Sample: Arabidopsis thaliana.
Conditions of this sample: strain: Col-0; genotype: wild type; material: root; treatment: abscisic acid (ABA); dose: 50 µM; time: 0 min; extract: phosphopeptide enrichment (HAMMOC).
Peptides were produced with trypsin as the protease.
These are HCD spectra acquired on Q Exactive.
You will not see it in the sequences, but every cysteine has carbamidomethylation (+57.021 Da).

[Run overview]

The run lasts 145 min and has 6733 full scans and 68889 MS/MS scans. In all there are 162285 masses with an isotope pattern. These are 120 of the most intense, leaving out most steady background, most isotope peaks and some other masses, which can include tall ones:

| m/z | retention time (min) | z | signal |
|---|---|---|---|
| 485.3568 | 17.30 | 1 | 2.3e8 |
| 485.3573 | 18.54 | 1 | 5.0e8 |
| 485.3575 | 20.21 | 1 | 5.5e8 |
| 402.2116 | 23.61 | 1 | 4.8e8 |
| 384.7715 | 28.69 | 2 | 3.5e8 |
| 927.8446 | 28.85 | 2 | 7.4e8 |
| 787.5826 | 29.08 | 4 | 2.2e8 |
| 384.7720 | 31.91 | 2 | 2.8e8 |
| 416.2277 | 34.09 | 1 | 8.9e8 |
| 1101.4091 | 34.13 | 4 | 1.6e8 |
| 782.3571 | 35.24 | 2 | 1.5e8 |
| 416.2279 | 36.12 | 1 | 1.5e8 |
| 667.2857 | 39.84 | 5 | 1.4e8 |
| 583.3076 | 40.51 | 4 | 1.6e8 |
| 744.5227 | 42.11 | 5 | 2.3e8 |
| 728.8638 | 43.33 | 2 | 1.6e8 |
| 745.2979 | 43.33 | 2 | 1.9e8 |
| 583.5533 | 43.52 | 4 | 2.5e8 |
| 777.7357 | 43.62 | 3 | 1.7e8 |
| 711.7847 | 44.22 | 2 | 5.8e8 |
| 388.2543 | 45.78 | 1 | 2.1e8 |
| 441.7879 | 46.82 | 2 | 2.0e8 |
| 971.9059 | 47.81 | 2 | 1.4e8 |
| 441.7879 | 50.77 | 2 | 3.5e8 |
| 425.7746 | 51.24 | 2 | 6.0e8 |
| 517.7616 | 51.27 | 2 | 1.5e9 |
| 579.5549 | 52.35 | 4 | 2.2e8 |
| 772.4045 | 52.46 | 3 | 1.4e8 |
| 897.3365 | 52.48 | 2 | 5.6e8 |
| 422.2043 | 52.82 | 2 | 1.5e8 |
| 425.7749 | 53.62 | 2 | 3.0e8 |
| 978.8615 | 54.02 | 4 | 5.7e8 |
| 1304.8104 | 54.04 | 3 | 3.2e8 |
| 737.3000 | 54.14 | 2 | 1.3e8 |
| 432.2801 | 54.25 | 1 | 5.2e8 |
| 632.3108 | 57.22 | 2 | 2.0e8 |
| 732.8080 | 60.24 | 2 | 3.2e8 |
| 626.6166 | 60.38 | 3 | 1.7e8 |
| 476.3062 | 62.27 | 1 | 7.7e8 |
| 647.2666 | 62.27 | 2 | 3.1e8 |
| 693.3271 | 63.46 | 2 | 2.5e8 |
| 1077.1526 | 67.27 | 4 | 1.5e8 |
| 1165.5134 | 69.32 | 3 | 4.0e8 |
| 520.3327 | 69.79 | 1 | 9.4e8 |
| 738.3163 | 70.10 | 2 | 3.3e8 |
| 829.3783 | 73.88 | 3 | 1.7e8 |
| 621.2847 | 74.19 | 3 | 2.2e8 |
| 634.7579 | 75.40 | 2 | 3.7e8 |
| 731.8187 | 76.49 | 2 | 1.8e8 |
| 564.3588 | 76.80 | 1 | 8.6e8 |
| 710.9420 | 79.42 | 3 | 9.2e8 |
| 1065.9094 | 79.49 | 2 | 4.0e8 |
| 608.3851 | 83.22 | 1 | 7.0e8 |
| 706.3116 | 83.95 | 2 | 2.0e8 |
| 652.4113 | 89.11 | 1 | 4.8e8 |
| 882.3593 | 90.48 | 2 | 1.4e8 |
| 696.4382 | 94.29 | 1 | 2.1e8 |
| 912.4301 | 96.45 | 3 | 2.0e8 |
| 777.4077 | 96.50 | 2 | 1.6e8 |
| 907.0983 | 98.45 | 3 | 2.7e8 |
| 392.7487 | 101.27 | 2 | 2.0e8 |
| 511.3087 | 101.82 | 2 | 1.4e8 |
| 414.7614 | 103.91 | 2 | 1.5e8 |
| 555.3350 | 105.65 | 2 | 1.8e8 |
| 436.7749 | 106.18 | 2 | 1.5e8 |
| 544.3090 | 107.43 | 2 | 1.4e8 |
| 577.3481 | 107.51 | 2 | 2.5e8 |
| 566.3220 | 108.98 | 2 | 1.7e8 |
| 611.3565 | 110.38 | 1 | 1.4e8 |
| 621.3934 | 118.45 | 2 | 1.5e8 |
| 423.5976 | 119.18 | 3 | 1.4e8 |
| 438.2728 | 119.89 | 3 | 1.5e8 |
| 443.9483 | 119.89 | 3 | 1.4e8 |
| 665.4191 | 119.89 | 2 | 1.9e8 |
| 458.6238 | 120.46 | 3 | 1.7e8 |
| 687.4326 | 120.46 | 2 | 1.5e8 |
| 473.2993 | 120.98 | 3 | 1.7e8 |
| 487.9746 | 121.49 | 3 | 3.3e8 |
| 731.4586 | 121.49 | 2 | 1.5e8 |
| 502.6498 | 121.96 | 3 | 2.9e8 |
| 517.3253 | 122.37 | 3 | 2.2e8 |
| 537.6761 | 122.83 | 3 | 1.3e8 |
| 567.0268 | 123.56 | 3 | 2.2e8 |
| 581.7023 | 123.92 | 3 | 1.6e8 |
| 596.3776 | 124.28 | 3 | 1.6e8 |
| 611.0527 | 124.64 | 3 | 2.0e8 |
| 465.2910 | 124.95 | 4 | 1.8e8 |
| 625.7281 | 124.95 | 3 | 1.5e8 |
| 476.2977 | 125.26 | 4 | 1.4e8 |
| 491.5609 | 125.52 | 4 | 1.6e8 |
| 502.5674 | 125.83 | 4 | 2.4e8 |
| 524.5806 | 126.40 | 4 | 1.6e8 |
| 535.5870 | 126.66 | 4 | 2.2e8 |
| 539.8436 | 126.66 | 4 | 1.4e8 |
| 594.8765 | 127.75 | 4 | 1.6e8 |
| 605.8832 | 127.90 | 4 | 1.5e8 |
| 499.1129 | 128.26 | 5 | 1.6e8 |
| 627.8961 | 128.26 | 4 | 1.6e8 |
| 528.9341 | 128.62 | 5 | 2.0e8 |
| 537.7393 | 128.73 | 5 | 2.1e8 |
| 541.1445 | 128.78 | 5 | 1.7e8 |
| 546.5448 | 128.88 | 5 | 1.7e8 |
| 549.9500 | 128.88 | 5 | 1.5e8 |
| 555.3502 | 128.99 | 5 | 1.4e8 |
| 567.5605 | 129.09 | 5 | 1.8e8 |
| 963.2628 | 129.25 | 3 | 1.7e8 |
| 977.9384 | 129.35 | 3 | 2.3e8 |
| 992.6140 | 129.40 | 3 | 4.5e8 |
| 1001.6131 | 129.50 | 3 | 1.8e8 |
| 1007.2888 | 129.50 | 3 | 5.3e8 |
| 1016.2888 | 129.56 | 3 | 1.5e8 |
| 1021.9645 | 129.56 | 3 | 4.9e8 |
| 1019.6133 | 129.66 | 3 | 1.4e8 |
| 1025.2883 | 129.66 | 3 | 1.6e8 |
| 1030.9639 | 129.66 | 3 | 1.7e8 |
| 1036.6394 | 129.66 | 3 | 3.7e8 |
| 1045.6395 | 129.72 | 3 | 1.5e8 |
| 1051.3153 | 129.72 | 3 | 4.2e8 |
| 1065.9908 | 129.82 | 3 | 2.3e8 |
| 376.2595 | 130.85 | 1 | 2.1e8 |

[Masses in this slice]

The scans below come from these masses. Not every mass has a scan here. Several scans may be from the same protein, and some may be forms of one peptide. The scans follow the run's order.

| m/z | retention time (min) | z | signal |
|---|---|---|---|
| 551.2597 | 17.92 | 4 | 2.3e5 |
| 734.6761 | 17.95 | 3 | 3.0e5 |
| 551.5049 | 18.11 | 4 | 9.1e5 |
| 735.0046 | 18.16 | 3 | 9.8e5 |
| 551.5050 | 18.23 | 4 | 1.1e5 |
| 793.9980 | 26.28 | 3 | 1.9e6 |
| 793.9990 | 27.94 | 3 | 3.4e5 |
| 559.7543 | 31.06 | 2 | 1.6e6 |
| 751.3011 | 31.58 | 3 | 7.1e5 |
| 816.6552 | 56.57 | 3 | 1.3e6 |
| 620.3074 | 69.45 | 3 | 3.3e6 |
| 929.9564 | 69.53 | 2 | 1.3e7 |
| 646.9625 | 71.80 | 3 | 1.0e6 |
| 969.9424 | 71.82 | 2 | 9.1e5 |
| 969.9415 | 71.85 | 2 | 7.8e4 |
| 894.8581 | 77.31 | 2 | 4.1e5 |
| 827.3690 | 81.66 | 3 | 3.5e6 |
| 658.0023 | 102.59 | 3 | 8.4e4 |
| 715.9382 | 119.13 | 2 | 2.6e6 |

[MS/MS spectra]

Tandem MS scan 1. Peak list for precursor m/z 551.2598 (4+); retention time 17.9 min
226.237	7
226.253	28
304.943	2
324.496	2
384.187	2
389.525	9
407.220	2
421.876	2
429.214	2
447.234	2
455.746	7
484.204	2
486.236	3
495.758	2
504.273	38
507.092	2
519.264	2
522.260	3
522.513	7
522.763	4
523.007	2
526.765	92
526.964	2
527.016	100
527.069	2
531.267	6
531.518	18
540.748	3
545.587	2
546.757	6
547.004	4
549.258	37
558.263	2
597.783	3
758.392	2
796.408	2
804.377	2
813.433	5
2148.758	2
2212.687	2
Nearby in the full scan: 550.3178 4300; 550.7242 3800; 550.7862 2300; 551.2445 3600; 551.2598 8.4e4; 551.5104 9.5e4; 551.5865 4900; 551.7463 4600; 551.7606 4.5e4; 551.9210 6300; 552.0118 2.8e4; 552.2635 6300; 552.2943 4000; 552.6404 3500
Interpreted peaks: 527.016 (parent-H3PO4^4 M+1), 526.765 (parent-H3PO4^4), 504.273 (y(10)^2), 549.258 (b(11)-H3PO4^2), 455.746 (y(9)^2), 546.757 (parent-H2O^4), 813.433 (y(8)), 547.004 (parent-NH3^4), 597.783 (b(12)-H3PO4^2), 486.236 (b(9)^2), 429.214 (b(8)^2), 407.220 (y(8)^2), 796.408 (y(8)-NH3), 447.234 (y(9)-NH3^2), 495.758 (y(10)-NH3^2), 324.496 (b(9)^3)
Proposed peptide: RREESGAANGS[+79.9663]PPPSGGSRPR
Est. probability: 90%

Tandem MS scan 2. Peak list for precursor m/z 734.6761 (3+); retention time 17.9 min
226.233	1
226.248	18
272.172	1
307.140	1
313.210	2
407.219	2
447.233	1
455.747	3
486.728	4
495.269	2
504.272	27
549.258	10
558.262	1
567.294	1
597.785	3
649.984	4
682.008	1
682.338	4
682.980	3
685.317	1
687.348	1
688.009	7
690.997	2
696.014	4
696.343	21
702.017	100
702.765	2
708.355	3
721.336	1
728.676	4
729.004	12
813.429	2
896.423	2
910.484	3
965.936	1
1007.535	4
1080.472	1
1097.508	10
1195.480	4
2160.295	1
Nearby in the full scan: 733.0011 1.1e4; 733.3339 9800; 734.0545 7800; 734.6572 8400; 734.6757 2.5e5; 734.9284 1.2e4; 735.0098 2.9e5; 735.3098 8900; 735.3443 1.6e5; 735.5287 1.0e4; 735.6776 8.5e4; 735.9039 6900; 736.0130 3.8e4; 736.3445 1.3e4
Same neutral mass as scan 1, in a different charge state and at about the same time. Shared peaks include scan 1's y(8), y(8)^2, y(9)^2 and y(10)^2.
Interpreted peaks: 702.017 (parent-H3PO4^3), 504.272 (y(10)^2), 729.004 (parent-NH3^3), 549.258 (b(11)-H3PO4^2), 1097.508 (b(11)-H3PO4), 1007.535 (y(10)), 1195.480 (b(11)), 728.676 (parent-H2O^3), 597.785 (b(12)-H3PO4^2), 455.747 (y(9)^2), 910.484 (y(9)), 813.429 (y(8)), 896.423 (y(19)-H3PO4^2), 495.269 (y(10)-H2O^2), 313.210 (b(2)), 407.219 (y(8)^2), 272.172 (y(2)), 567.294 (y(12)-H3PO4^2), 447.233 (y(9)-NH3^2), 965.936 (b(19)^2)
Proposed peptide: RREESGAANGS[+79.9663]PPPSGGSRPR
Est. probability: 85%

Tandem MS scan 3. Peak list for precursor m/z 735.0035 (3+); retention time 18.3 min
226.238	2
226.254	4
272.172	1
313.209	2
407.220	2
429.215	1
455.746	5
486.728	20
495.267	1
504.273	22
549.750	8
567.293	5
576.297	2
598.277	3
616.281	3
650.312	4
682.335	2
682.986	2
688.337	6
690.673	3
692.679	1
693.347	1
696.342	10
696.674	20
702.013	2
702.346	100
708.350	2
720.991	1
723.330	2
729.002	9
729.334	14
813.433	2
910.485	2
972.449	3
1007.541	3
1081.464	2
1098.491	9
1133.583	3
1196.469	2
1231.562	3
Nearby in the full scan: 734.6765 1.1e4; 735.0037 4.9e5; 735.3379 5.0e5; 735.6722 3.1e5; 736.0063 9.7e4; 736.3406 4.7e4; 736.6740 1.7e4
Compared with scan 1, this peptide measures about 0.98 Da heavier. Shared peaks include scan 1's b(8)^2, y(8), y(8)^2, y(9)^2 and y(10)^2. Shifted by that mass, divided by the ion's charge: that scan's b(9)^2 to 486.728.
Interpreted peaks: 702.346 (parent-H3PO4^3), 504.273 (y(10)^2), 486.728 (b(9)^2), 729.334 (parent-NH3^3), 729.002 (parent-H2O^3), 1098.491 (b(11)-H3PO4), 549.750 (b(11)-H3PO4^2), 567.293 (y(12)-H3PO4^2), 455.746 (y(9)^2), 598.277 (b(12)-H3PO4^2), 1133.583 (y(12)-H3PO4), 972.449 (b(9)), 1231.562 (y(12)), 1007.541 (y(10)), 616.281 (y(12)^2), 910.485 (y(9)), 407.220 (y(8)^2), 1196.469 (b(11)), 313.209 (b(2)), 813.433 (y(8)), 429.215 (b(8)^2), 495.267 (y(10)-H2O^2), 272.172 (y(2))
Proposed peptide: RREESGAAN[+0.9840]GS[+79.9663]PPPSGGSRPR
Est. probability: 90%

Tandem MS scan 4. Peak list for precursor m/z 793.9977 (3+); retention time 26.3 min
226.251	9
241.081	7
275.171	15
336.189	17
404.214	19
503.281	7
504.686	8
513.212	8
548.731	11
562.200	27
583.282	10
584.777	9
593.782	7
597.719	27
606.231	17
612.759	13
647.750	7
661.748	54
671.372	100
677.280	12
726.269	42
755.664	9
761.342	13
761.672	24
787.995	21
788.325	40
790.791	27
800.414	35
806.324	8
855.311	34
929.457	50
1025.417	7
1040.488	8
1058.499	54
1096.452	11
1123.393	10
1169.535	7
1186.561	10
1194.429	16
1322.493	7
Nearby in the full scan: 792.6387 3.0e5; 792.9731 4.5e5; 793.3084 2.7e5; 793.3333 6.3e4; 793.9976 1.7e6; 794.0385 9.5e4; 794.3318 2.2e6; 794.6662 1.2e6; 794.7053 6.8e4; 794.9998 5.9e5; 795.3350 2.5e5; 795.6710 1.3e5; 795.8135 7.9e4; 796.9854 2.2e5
Interpreted peaks: 671.372 (y(7)), 661.748 (b(11)^2), 1058.499 (y(10)), 929.457 (y(9)), 726.269 (b(12)^2), 788.325 (parent-NH3^3), 800.414 (y(8)), 855.311 (b(14)^2), 562.200 (b(9)^2), 597.719 (b(10)^2), 790.791 (b(13)^2), 761.672 (parent-H3PO4^3 M+1), 787.995 (parent-H2O^3), 404.214 (y(4)), 336.189 (y(7)^2), 1194.429 (b(10)), 275.171 (y(3)), 761.342 (parent-H3PO4^3), 612.759 (b(11)-H3PO4^2), 677.280 (b(12)-H3PO4^2), 1096.452 (b(10)-H3PO4), 548.731 (b(10)-H3PO4^2), 1186.561 (y(11)), 1123.393 (b(9)), 583.282 (b(5)), 584.777 (y(11)-H2O^2), 504.686 (b(8)^2), 806.324 (b(14)-H3PO4^2), 513.212 (b(9)-H3PO4^2), 1040.488 (y(10)-H2O), 1322.493 (b(11)), 1025.417 (b(9)-H3PO4), 503.281 (y(5)), 1169.535 (y(11)-NH3), 593.782 (y(11)^2)
Proposed peptide: KSTEHS[+79.9663]EEDAQEEEPAVEGAK
Est. probability: 85%
Next best: KS[+79.9663]TEHSEEDAQEEEPAVEGAK, probability 10%
The peaks do not settle the modification site.

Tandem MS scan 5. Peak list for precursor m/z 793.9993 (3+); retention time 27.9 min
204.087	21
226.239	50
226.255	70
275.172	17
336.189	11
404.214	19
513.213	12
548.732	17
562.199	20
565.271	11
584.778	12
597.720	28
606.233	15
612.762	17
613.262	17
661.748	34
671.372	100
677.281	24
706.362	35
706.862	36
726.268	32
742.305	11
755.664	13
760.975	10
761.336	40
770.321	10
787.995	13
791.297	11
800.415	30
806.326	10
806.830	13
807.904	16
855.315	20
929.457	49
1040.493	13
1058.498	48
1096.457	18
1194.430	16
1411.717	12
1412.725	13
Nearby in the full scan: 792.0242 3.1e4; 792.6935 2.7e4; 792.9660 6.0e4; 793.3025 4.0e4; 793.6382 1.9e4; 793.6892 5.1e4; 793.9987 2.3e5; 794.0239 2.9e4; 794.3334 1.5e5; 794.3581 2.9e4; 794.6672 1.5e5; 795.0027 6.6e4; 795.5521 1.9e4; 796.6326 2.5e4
The same precursor as scan 4, but 2 min later. A modification may sit on another residue here, which would move the fragments between the two sites. Shared peaks include scan 4's b(14)^2, y(3), y(4), y(7), y(7)^2, y(8), y(9) and y(10).
Interpreted peaks: 671.372 (y(7)), 929.457 (y(9)), 1058.498 (y(10)), 761.336 (parent-H3PO4^3), 661.748 (b(11)^2), 726.268 (b(12)^2), 800.415 (y(8)), 597.720 (b(10)^2), 677.281 (b(12)-H3PO4^2), 562.199 (b(9)^2), 855.315 (b(14)^2), 404.214 (y(4)), 1096.457 (b(10)-H3PO4), 613.262 (b(11)-H3PO4^2 M+1), 548.732 (b(10)-H3PO4^2), 275.172 (y(3)), 612.762 (b(11)-H3PO4^2), 1194.430 (b(10)), 787.995 (parent-H2O^3), 1040.493 (y(10)-H2O), 806.830 (b(14)-H3PO4^2 M+1), 513.213 (b(9)-H3PO4^2), 584.778 (y(11)-H2O^2), 336.189 (y(7)^2), 565.271 (b(5)-H3PO4), 806.326 (b(14)-H3PO4^2)
Proposed peptide: KS[+79.9663]TEHSEEDAQEEEPAVEGAK
Est. probability: 55%
Next best: KSTEHS[+79.9663]EEDAQEEEPAVEGAK, probability 20%; KST[+79.9663]EHSEEDAQEEEPAVEGAK, probability 15%
The peaks do not settle the modification site.

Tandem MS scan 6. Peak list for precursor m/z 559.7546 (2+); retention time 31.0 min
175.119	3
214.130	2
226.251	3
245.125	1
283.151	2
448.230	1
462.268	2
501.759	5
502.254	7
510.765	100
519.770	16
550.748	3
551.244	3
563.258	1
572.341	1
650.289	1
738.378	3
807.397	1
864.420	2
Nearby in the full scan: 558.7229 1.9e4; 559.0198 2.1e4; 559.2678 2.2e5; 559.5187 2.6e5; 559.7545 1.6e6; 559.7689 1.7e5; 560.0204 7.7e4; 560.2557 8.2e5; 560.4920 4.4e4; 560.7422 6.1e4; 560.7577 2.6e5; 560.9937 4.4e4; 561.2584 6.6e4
Interpreted peaks: 510.765 (parent-H3PO4^2), 738.378 (y(6)), 175.119 (y(1)), 551.244 (parent-NH3^2), 550.748 (parent-H2O^2), 283.151 (b(3)-H3PO4), 462.268 (y(4)), 864.420 (y(8)-H3PO4), 214.130 (b(2)), 245.125 (y(2)-NH3), 807.397 (y(7)-H3PO4)
Proposed peptide: RGS[+79.9663]FESLSR
Est. probability: 98%

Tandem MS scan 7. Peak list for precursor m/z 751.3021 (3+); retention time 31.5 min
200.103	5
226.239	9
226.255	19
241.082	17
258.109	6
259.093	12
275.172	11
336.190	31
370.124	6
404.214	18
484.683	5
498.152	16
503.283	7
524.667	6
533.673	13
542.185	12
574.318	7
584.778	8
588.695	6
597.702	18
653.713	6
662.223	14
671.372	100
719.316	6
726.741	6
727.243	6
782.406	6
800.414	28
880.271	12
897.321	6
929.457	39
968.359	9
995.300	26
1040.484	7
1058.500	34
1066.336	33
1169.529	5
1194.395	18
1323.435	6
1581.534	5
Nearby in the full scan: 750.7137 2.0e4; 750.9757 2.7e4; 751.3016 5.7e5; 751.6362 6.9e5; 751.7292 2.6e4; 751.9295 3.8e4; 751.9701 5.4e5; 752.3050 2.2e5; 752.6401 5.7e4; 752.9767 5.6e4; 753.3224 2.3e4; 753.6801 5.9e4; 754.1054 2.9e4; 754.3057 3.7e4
Compared with scan 4, this peptide measures about 128.09 Da lighter. Shared peaks include scan 4's y(3), y(4), y(5), y(7), y(7)^2, y(8), y(9) and y(10). Shifted by that mass, divided by the ion's charge: scan 4's b(9) to 995.300 (b(8) here), b(9)^2 to 498.152 (b(8)^2 here), b(10) to 1066.336 (b(9) here), b(10)^2 to 533.673 (b(9)^2 here), b(11) to 1194.395 (b(10) here).
Interpreted peaks: 671.372 (y(7)), 929.457 (y(9)), 1058.500 (y(10)), 1066.336 (b(9)), 336.190 (y(7)^2), 800.414 (y(8)), 995.300 (b(8)), 597.702 (b(10)^2), 1194.395 (b(10)), 404.214 (y(4)), 241.082 (int(EE-H2O)), 498.152 (b(8)^2), 662.223 (b(11)^2), 533.673 (b(9)^2), 259.093 (int(EE)), 880.271 (b(7)), 275.172 (y(3)), 968.359 (b(9)-H3PO4), 584.778 (y(11)-H2O^2), 503.283 (y(5)), 1040.484 (y(10)-H2O), 574.318 (y(6)), 782.406 (y(8)-H2O), 727.243 (b(12)^2 M+1), 726.741 (b(12)^2), 897.321 (b(8)-H3PO4), 1323.435 (b(11)), 258.109 (int(QE)), 524.667 (b(9)-H2O^2), 588.695 (b(10)-H2O^2), 653.713 (b(11)-NH3^2), 200.103 (int(AQ)), 1169.529 (y(11)-NH3), 1581.534 (b(13)), 484.683 (b(9)-H3PO4^2)
Proposed peptide: STEHS[+79.9663]EEDAQEEEPAVEGAK
Est. probability: 55%
Next best: S[+79.9663]TEHSEEDAQEEEPAVEGAK, probability 25%; ST[+79.9663]EHSEEDAQEEEPAVEGAK, probability 20%
The peaks do not settle the modification site.

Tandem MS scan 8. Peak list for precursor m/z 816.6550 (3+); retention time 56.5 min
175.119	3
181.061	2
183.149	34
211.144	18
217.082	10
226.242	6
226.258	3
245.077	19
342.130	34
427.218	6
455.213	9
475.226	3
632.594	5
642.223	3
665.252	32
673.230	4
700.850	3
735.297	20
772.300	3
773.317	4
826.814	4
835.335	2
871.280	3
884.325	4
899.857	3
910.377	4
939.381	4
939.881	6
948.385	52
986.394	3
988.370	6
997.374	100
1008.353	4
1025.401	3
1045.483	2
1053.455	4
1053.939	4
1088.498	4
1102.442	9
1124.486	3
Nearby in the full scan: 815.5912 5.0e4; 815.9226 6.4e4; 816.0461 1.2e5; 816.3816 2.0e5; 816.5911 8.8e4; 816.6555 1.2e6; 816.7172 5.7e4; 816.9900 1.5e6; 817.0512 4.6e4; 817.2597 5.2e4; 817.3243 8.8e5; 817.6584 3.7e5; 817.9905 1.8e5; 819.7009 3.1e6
Interpreted peaks: 997.374 (y(19)^2), 948.385 (y(19)-H3PO4^2), 342.130 (b(3)), 183.149 (int(PI-CO)), 735.297 (y(21)^3), 245.077 (b(2)), 211.144 (int(PI)), 217.082 (a(2)), 455.213 (b(4)), 1102.442 (y(21)^2), 427.218 (a(4)), 988.370 (y(19)-H2O^2), 826.814 (y(16)^2), 673.230 (int(PEDSED)), 910.377 (y(10)-H3PO4), 1053.455 (y(21)-H3PO4^2), 1008.353 (y(10)), 773.317 (y(9)-H3PO4), 884.325 (y(17)^2), 175.119 (y(1)), 475.226 (y(5)), 1025.401 (y(11)-H3PO4), 899.857 (y(18)-H3PO4^2), 642.223 (y(6)), 835.335 (y(17)-H3PO4^2)
Proposed peptide: DEPIPEDSEDVVDHGGDS[+79.9663]GGGER
Est. probability: 99%

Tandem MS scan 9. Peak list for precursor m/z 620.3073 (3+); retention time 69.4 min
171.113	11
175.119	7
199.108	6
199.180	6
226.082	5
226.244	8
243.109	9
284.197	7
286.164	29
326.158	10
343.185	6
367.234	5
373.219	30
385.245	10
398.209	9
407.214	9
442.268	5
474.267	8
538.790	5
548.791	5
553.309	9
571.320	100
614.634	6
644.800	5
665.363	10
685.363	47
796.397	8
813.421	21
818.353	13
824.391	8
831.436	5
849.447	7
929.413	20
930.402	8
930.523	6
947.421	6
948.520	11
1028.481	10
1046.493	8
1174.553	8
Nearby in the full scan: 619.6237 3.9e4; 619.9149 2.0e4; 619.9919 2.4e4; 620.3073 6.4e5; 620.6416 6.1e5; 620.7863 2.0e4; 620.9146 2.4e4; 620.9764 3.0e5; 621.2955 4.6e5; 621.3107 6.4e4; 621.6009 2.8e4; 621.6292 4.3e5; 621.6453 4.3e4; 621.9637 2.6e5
Interpreted peaks: 571.320 (y(5)), 685.363 (y(6)), 373.219 (y(3)), 286.164 (y(5)^2), 813.421 (y(7)), 929.413 (b(10)-H2O), 171.113 (b(2)), 948.520 (b(11)-H3PO4), 665.363 (b(8)-H3PO4), 385.245 (b(4)), 1028.481 (b(11)-H2O), 243.109 (int(QN)), 398.209 (y(7)-H2O^2), 407.214 (y(7)^2), 553.309 (y(5)-H2O), 474.267 (y(4)), 796.397 (y(7)-NH3), 1174.553 (b(12)), 1046.493 (b(11)), 284.197 (b(3)), 849.447 (b(10)-H3PO4), 175.119 (y(1)), 614.634 (parent-NH3^3), 343.185 (y(6)^2), 199.108 (int(PT)), 947.421 (b(10)), 367.234 (b(4)-H2O), 442.268 (b(5)), 548.791 (y(10)^2)
Proposed peptide: LGLTGPGS[+79.9663]PSVQNPTPTR
Est. probability: 99%

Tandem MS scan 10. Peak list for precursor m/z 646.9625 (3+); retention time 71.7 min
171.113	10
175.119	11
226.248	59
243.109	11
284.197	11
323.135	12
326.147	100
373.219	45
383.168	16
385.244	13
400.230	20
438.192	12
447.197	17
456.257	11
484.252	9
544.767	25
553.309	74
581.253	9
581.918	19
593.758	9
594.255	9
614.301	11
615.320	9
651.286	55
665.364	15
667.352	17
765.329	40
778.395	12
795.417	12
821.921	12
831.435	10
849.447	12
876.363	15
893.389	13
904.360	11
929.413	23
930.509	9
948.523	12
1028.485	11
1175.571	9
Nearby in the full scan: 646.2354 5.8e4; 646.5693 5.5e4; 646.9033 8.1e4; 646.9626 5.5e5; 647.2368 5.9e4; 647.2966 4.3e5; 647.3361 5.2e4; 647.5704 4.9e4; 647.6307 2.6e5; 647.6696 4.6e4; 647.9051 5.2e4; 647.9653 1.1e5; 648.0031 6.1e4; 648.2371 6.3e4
Compared with scan 9, this peptide measures about 79.97 Da heavier. Shared peaks include scan 9's b(2), b(3), b(4), y(1) and y(3). Moved by the same mass, divided by the ion's charge: scan 9's y(5) to 651.286, y(5)^2 to 326.147, y(6) to 765.329, y(6)^2 to 383.168, y(7) to 893.389.
Interpreted peaks: 326.147 (y(5)^2), 553.309 (y(5)-H3PO4), 651.286 (y(5)), 373.219 (y(3)), 765.329 (y(6)), 929.413 (b(10)-H2O), 447.197 (y(7)^2), 667.352 (y(6)-H3PO4), 383.168 (y(6)^2), 876.363 (y(7)-NH3), 665.364 (b(8)-H3PO4), 893.389 (y(7)), 385.244 (b(4)), 438.192 (y(7)-H2O^2), 948.523 (b(11)-H3PO4), 795.417 (y(7)-H3PO4), 849.447 (b(10)-H3PO4), 614.301 (parent-H3PO4^3), 243.109 (int(QN)), 456.257 (y(4)-H3PO4), 284.197 (b(3)), 1028.485 (b(11)-H2O), 175.119 (y(1)), 171.113 (b(2))
Proposed peptide: LGLTGPGS[+79.9663]PSVQNPT[+79.9663]PTR
Est. probability: 95%

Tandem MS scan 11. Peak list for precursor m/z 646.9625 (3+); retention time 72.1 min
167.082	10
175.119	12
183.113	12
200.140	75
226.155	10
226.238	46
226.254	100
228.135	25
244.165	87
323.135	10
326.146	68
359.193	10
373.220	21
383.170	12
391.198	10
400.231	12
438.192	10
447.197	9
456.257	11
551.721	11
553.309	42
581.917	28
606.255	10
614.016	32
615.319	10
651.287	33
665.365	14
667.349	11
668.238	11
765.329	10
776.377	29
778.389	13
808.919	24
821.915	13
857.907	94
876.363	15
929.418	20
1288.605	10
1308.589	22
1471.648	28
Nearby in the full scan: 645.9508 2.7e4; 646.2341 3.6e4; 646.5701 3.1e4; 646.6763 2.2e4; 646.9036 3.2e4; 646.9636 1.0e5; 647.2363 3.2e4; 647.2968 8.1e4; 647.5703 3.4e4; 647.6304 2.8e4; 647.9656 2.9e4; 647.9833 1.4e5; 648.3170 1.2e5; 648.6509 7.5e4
The same precursor as scan 10 and at about the same time. The peaks in common include that scan's y(1), y(3), y(5), y(5)^2, y(6), y(6)^2 and y(7)^2.
Interpreted peaks: 326.146 (y(5)^2), 553.309 (y(5)-H3PO4), 651.287 (y(5)), 373.220 (y(3)), 929.418 (b(10)-H2O), 876.363 (y(7)-NH3), 665.365 (b(8)-H3PO4), 383.170 (y(6)^2), 175.119 (y(1)), 456.257 (y(4)-H3PO4), 667.349 (y(6)-H3PO4), 438.192 (y(7)-H2O^2), 765.329 (y(6)), 1288.605 (b(13)), 447.197 (y(7)^2)
Proposed peptide: LGLTGPGS[+79.9663]PSVQNPT[+79.9663]PTR
Est. probability: 65%
Next best: LGLT[+79.9663]GPGSPSVQNPT[+79.9663]PTR, probability 15%; LGLTGPGSPS[+79.9663]VQNPT[+79.9663]PTR, probability 10%
The peaks do not settle the modification site.

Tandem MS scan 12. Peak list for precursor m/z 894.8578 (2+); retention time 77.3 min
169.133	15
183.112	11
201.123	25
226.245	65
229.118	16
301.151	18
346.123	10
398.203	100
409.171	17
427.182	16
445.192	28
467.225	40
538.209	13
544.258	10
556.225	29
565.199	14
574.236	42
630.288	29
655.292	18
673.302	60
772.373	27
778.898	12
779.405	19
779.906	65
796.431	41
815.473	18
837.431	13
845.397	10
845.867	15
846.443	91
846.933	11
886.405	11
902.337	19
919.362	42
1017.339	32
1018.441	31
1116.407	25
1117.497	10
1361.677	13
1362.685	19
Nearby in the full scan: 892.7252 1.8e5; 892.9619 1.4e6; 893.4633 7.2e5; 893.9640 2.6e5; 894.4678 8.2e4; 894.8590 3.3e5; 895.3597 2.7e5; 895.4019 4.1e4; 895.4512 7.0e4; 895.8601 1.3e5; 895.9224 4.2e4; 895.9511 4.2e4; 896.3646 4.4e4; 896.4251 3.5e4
Interpreted peaks: 398.203 (y(4)), 673.302 (b(6)), 574.236 (b(5)), 919.362 (y(8)-H3PO4), 467.225 (y(5)-H3PO4), 1017.339 (y(8)), 556.225 (b(5)-H2O), 630.288 (y(6)-H3PO4), 445.192 (b(4)), 772.373 (b(7)), 201.123 (a(2)), 1116.407 (y(9)), 301.151 (y(3)), 655.292 (b(6)-H2O), 229.118 (b(2)), 427.182 (b(4)-H2O), 845.867 (parent-H3PO4^2), 565.199 (y(5)), 346.123 (int(DTE)), 1117.497 (y(10)-H3PO4)
Proposed peptide: EVDTEVVCEYS[+79.9663]PPNA
Est. probability: 99%

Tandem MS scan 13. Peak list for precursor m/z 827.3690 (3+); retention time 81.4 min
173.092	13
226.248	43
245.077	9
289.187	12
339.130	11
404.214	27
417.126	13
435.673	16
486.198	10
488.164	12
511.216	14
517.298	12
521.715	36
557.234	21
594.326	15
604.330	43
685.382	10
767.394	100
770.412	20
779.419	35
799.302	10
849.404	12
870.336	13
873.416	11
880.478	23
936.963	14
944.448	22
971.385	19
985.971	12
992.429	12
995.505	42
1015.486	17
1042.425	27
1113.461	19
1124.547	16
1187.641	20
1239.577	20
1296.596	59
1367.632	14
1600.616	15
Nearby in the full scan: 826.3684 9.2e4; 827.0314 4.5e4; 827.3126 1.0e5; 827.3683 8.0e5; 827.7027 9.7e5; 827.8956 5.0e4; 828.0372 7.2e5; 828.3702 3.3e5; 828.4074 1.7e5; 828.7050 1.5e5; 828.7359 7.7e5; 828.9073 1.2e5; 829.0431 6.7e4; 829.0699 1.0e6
Interpreted peaks: 767.394 (y(7)), 1296.596 (y(12)), 604.330 (y(6)), 995.505 (y(9)), 404.214 (y(4)), 1042.425 (b(11)), 880.478 (y(8)), 944.448 (b(11)-H3PO4), 1239.577 (y(11)), 971.385 (b(10)), 1113.461 (b(12)), 1015.486 (b(12)-H3PO4), 1124.547 (y(10)), 1600.616 (b(17)), 1367.632 (y(13)), 511.216 (b(6)-H3PO4), 417.126 (int(GDED)), 173.092 (b(2)), 289.187 (y(3)), 517.298 (y(5)), 873.416 (b(10)-H3PO4), 245.077 (int(DE))
Proposed peptide: TAPDGS[+79.9663]PPPAAAAGDEDIYSIDAAK
Est. probability: 99%

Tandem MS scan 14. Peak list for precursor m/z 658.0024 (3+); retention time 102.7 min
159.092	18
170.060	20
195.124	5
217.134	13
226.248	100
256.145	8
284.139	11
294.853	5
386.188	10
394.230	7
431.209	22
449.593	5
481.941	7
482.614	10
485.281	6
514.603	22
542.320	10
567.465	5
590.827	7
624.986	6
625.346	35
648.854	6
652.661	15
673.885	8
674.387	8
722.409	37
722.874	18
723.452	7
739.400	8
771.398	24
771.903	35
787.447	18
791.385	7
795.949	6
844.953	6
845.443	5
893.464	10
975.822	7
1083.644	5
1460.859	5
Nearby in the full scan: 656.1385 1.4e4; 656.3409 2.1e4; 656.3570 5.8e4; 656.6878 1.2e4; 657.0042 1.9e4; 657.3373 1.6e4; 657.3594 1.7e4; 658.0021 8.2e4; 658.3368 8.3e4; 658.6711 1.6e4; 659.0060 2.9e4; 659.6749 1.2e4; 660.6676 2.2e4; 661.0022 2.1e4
Interpreted peaks: 722.409 (y(14)-H3PO4^2), 771.903 (y(14)^2 M+1), 625.346 (parent-H3PO4^3), 771.398 (y(14)^2), 431.209 (b(3)), 514.603 (y(14)^3), 159.092 (immonium W), 787.447 (y(7)), 722.874 (y(13)^2), 284.139 (b(2)), 893.464 (y(16)^2), 542.320 (y(10)^2), 256.145 (a(2)), 674.387 (y(13)-H3PO4^2 M+1), 673.885 (y(13)-H3PO4^2), 739.400 (y(14)-CH4SO^2), 791.385 (b(7)-H3PO4), 394.230 (y(7)^2), 723.452 (y(7)-CH4SO), 485.281 (y(9)-NH3^2), 795.949 (y(15)-H3PO4^2), 1083.644 (y(10))
Proposed peptide: WPFPPPS[+79.9663]PAKPIM[+15.9949]AALR
Est. probability: 90%

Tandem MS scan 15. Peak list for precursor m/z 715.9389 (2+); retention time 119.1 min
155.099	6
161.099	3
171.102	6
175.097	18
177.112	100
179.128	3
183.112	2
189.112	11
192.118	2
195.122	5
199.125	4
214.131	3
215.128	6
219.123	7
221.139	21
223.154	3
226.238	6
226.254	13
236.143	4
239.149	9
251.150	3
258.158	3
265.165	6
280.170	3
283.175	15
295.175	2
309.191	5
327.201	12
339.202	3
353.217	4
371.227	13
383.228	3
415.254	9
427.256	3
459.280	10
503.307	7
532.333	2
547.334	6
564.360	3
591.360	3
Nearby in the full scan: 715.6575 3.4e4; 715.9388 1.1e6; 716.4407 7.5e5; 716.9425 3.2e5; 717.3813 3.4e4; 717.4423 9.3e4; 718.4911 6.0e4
Interpreted peaks: nothing assigned
Proposed peptide: no peptide assigned

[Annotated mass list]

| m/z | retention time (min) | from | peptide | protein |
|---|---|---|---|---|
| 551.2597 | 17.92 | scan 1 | RREESGAANGS[+79.9663]PPPSGGSRPR | EIF4B3 |
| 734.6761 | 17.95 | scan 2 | RREESGAANGS[+79.9663]PPPSGGSRPR | EIF4B3 |
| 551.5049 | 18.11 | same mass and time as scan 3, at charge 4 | RREESGAAN[+0.9840]GS[+79.9663]PPPSGGSRPR | EIF4B3 |
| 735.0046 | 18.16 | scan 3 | RREESGAAN[+0.9840]GS[+79.9663]PPPSGGSRPR | EIF4B3 |
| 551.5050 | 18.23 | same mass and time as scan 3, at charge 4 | RREESGAAN[+0.9840]GS[+79.9663]PPPSGGSRPR | EIF4B3 |
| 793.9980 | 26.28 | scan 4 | KSTEHS[+79.9663]EEDAQEEEPAVEGAK (site uncertain) | EIF4B3 |
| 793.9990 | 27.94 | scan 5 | KS[+79.9663]TEHSEEDAQEEEPAVEGAK (site uncertain) | EIF4B3 |
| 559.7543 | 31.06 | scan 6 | RGS[+79.9663]FESLSR | EIF4B3 |
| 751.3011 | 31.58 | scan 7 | STEHS[+79.9663]EEDAQEEEPAVEGAK (site uncertain) | EIF4B3 |
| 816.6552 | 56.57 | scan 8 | DEPIPEDSEDVVDHGGDS[+79.9663]GGGER | CRK4 |
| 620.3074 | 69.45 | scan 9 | LGLTGPGS[+79.9663]PSVQNPTPTR | MED4 |
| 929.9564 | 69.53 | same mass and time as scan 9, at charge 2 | LGLTGPGS[+79.9663]PSVQNPTPTR | MED4 |
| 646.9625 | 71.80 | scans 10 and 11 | LGLTGPGS[+79.9663]PSVQNPT[+79.9663]PTR | MED4 |
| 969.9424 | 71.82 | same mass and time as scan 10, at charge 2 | LGLTGPGS[+79.9663]PSVQNPT[+79.9663]PTR | MED4 |
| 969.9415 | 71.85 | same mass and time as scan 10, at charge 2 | LGLTGPGS[+79.9663]PSVQNPT[+79.9663]PTR | MED4 |
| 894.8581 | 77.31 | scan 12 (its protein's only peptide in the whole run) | EVDTEVVCEYS[+79.9663]PPNA | MIF3 (or a close relative) (rests on one peptide) |
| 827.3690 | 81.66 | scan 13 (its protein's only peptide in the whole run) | TAPDGS[+79.9663]PPPAAAAGDEDIYSIDAAK | hypothetical protein (A0A7G2E904) (rests on one peptide) |
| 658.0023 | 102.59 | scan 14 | WPFPPPS[+79.9663]PAKPIM[+15.9949]AALR | CRK4 (or a close relative) |
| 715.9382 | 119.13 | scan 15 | unassigned | - |

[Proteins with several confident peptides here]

- Scans 1, 2, 3, 4, 5, 6 and 7: 4 peptides of Eukaryotic translation initiation factor 4B3 (EIF4B3, Q9SZP8). These scans cover residues 232-240, 260-280 and 382-402 of its 452 residues.
- Scans 8 and 14: 2 peptides of CDPK-related kinase 4 (CRK4, Q9FIM9). These scans cover residues 79-95 and 106-128 of its 594 residues. 1 of the peptides could also come from a close relative.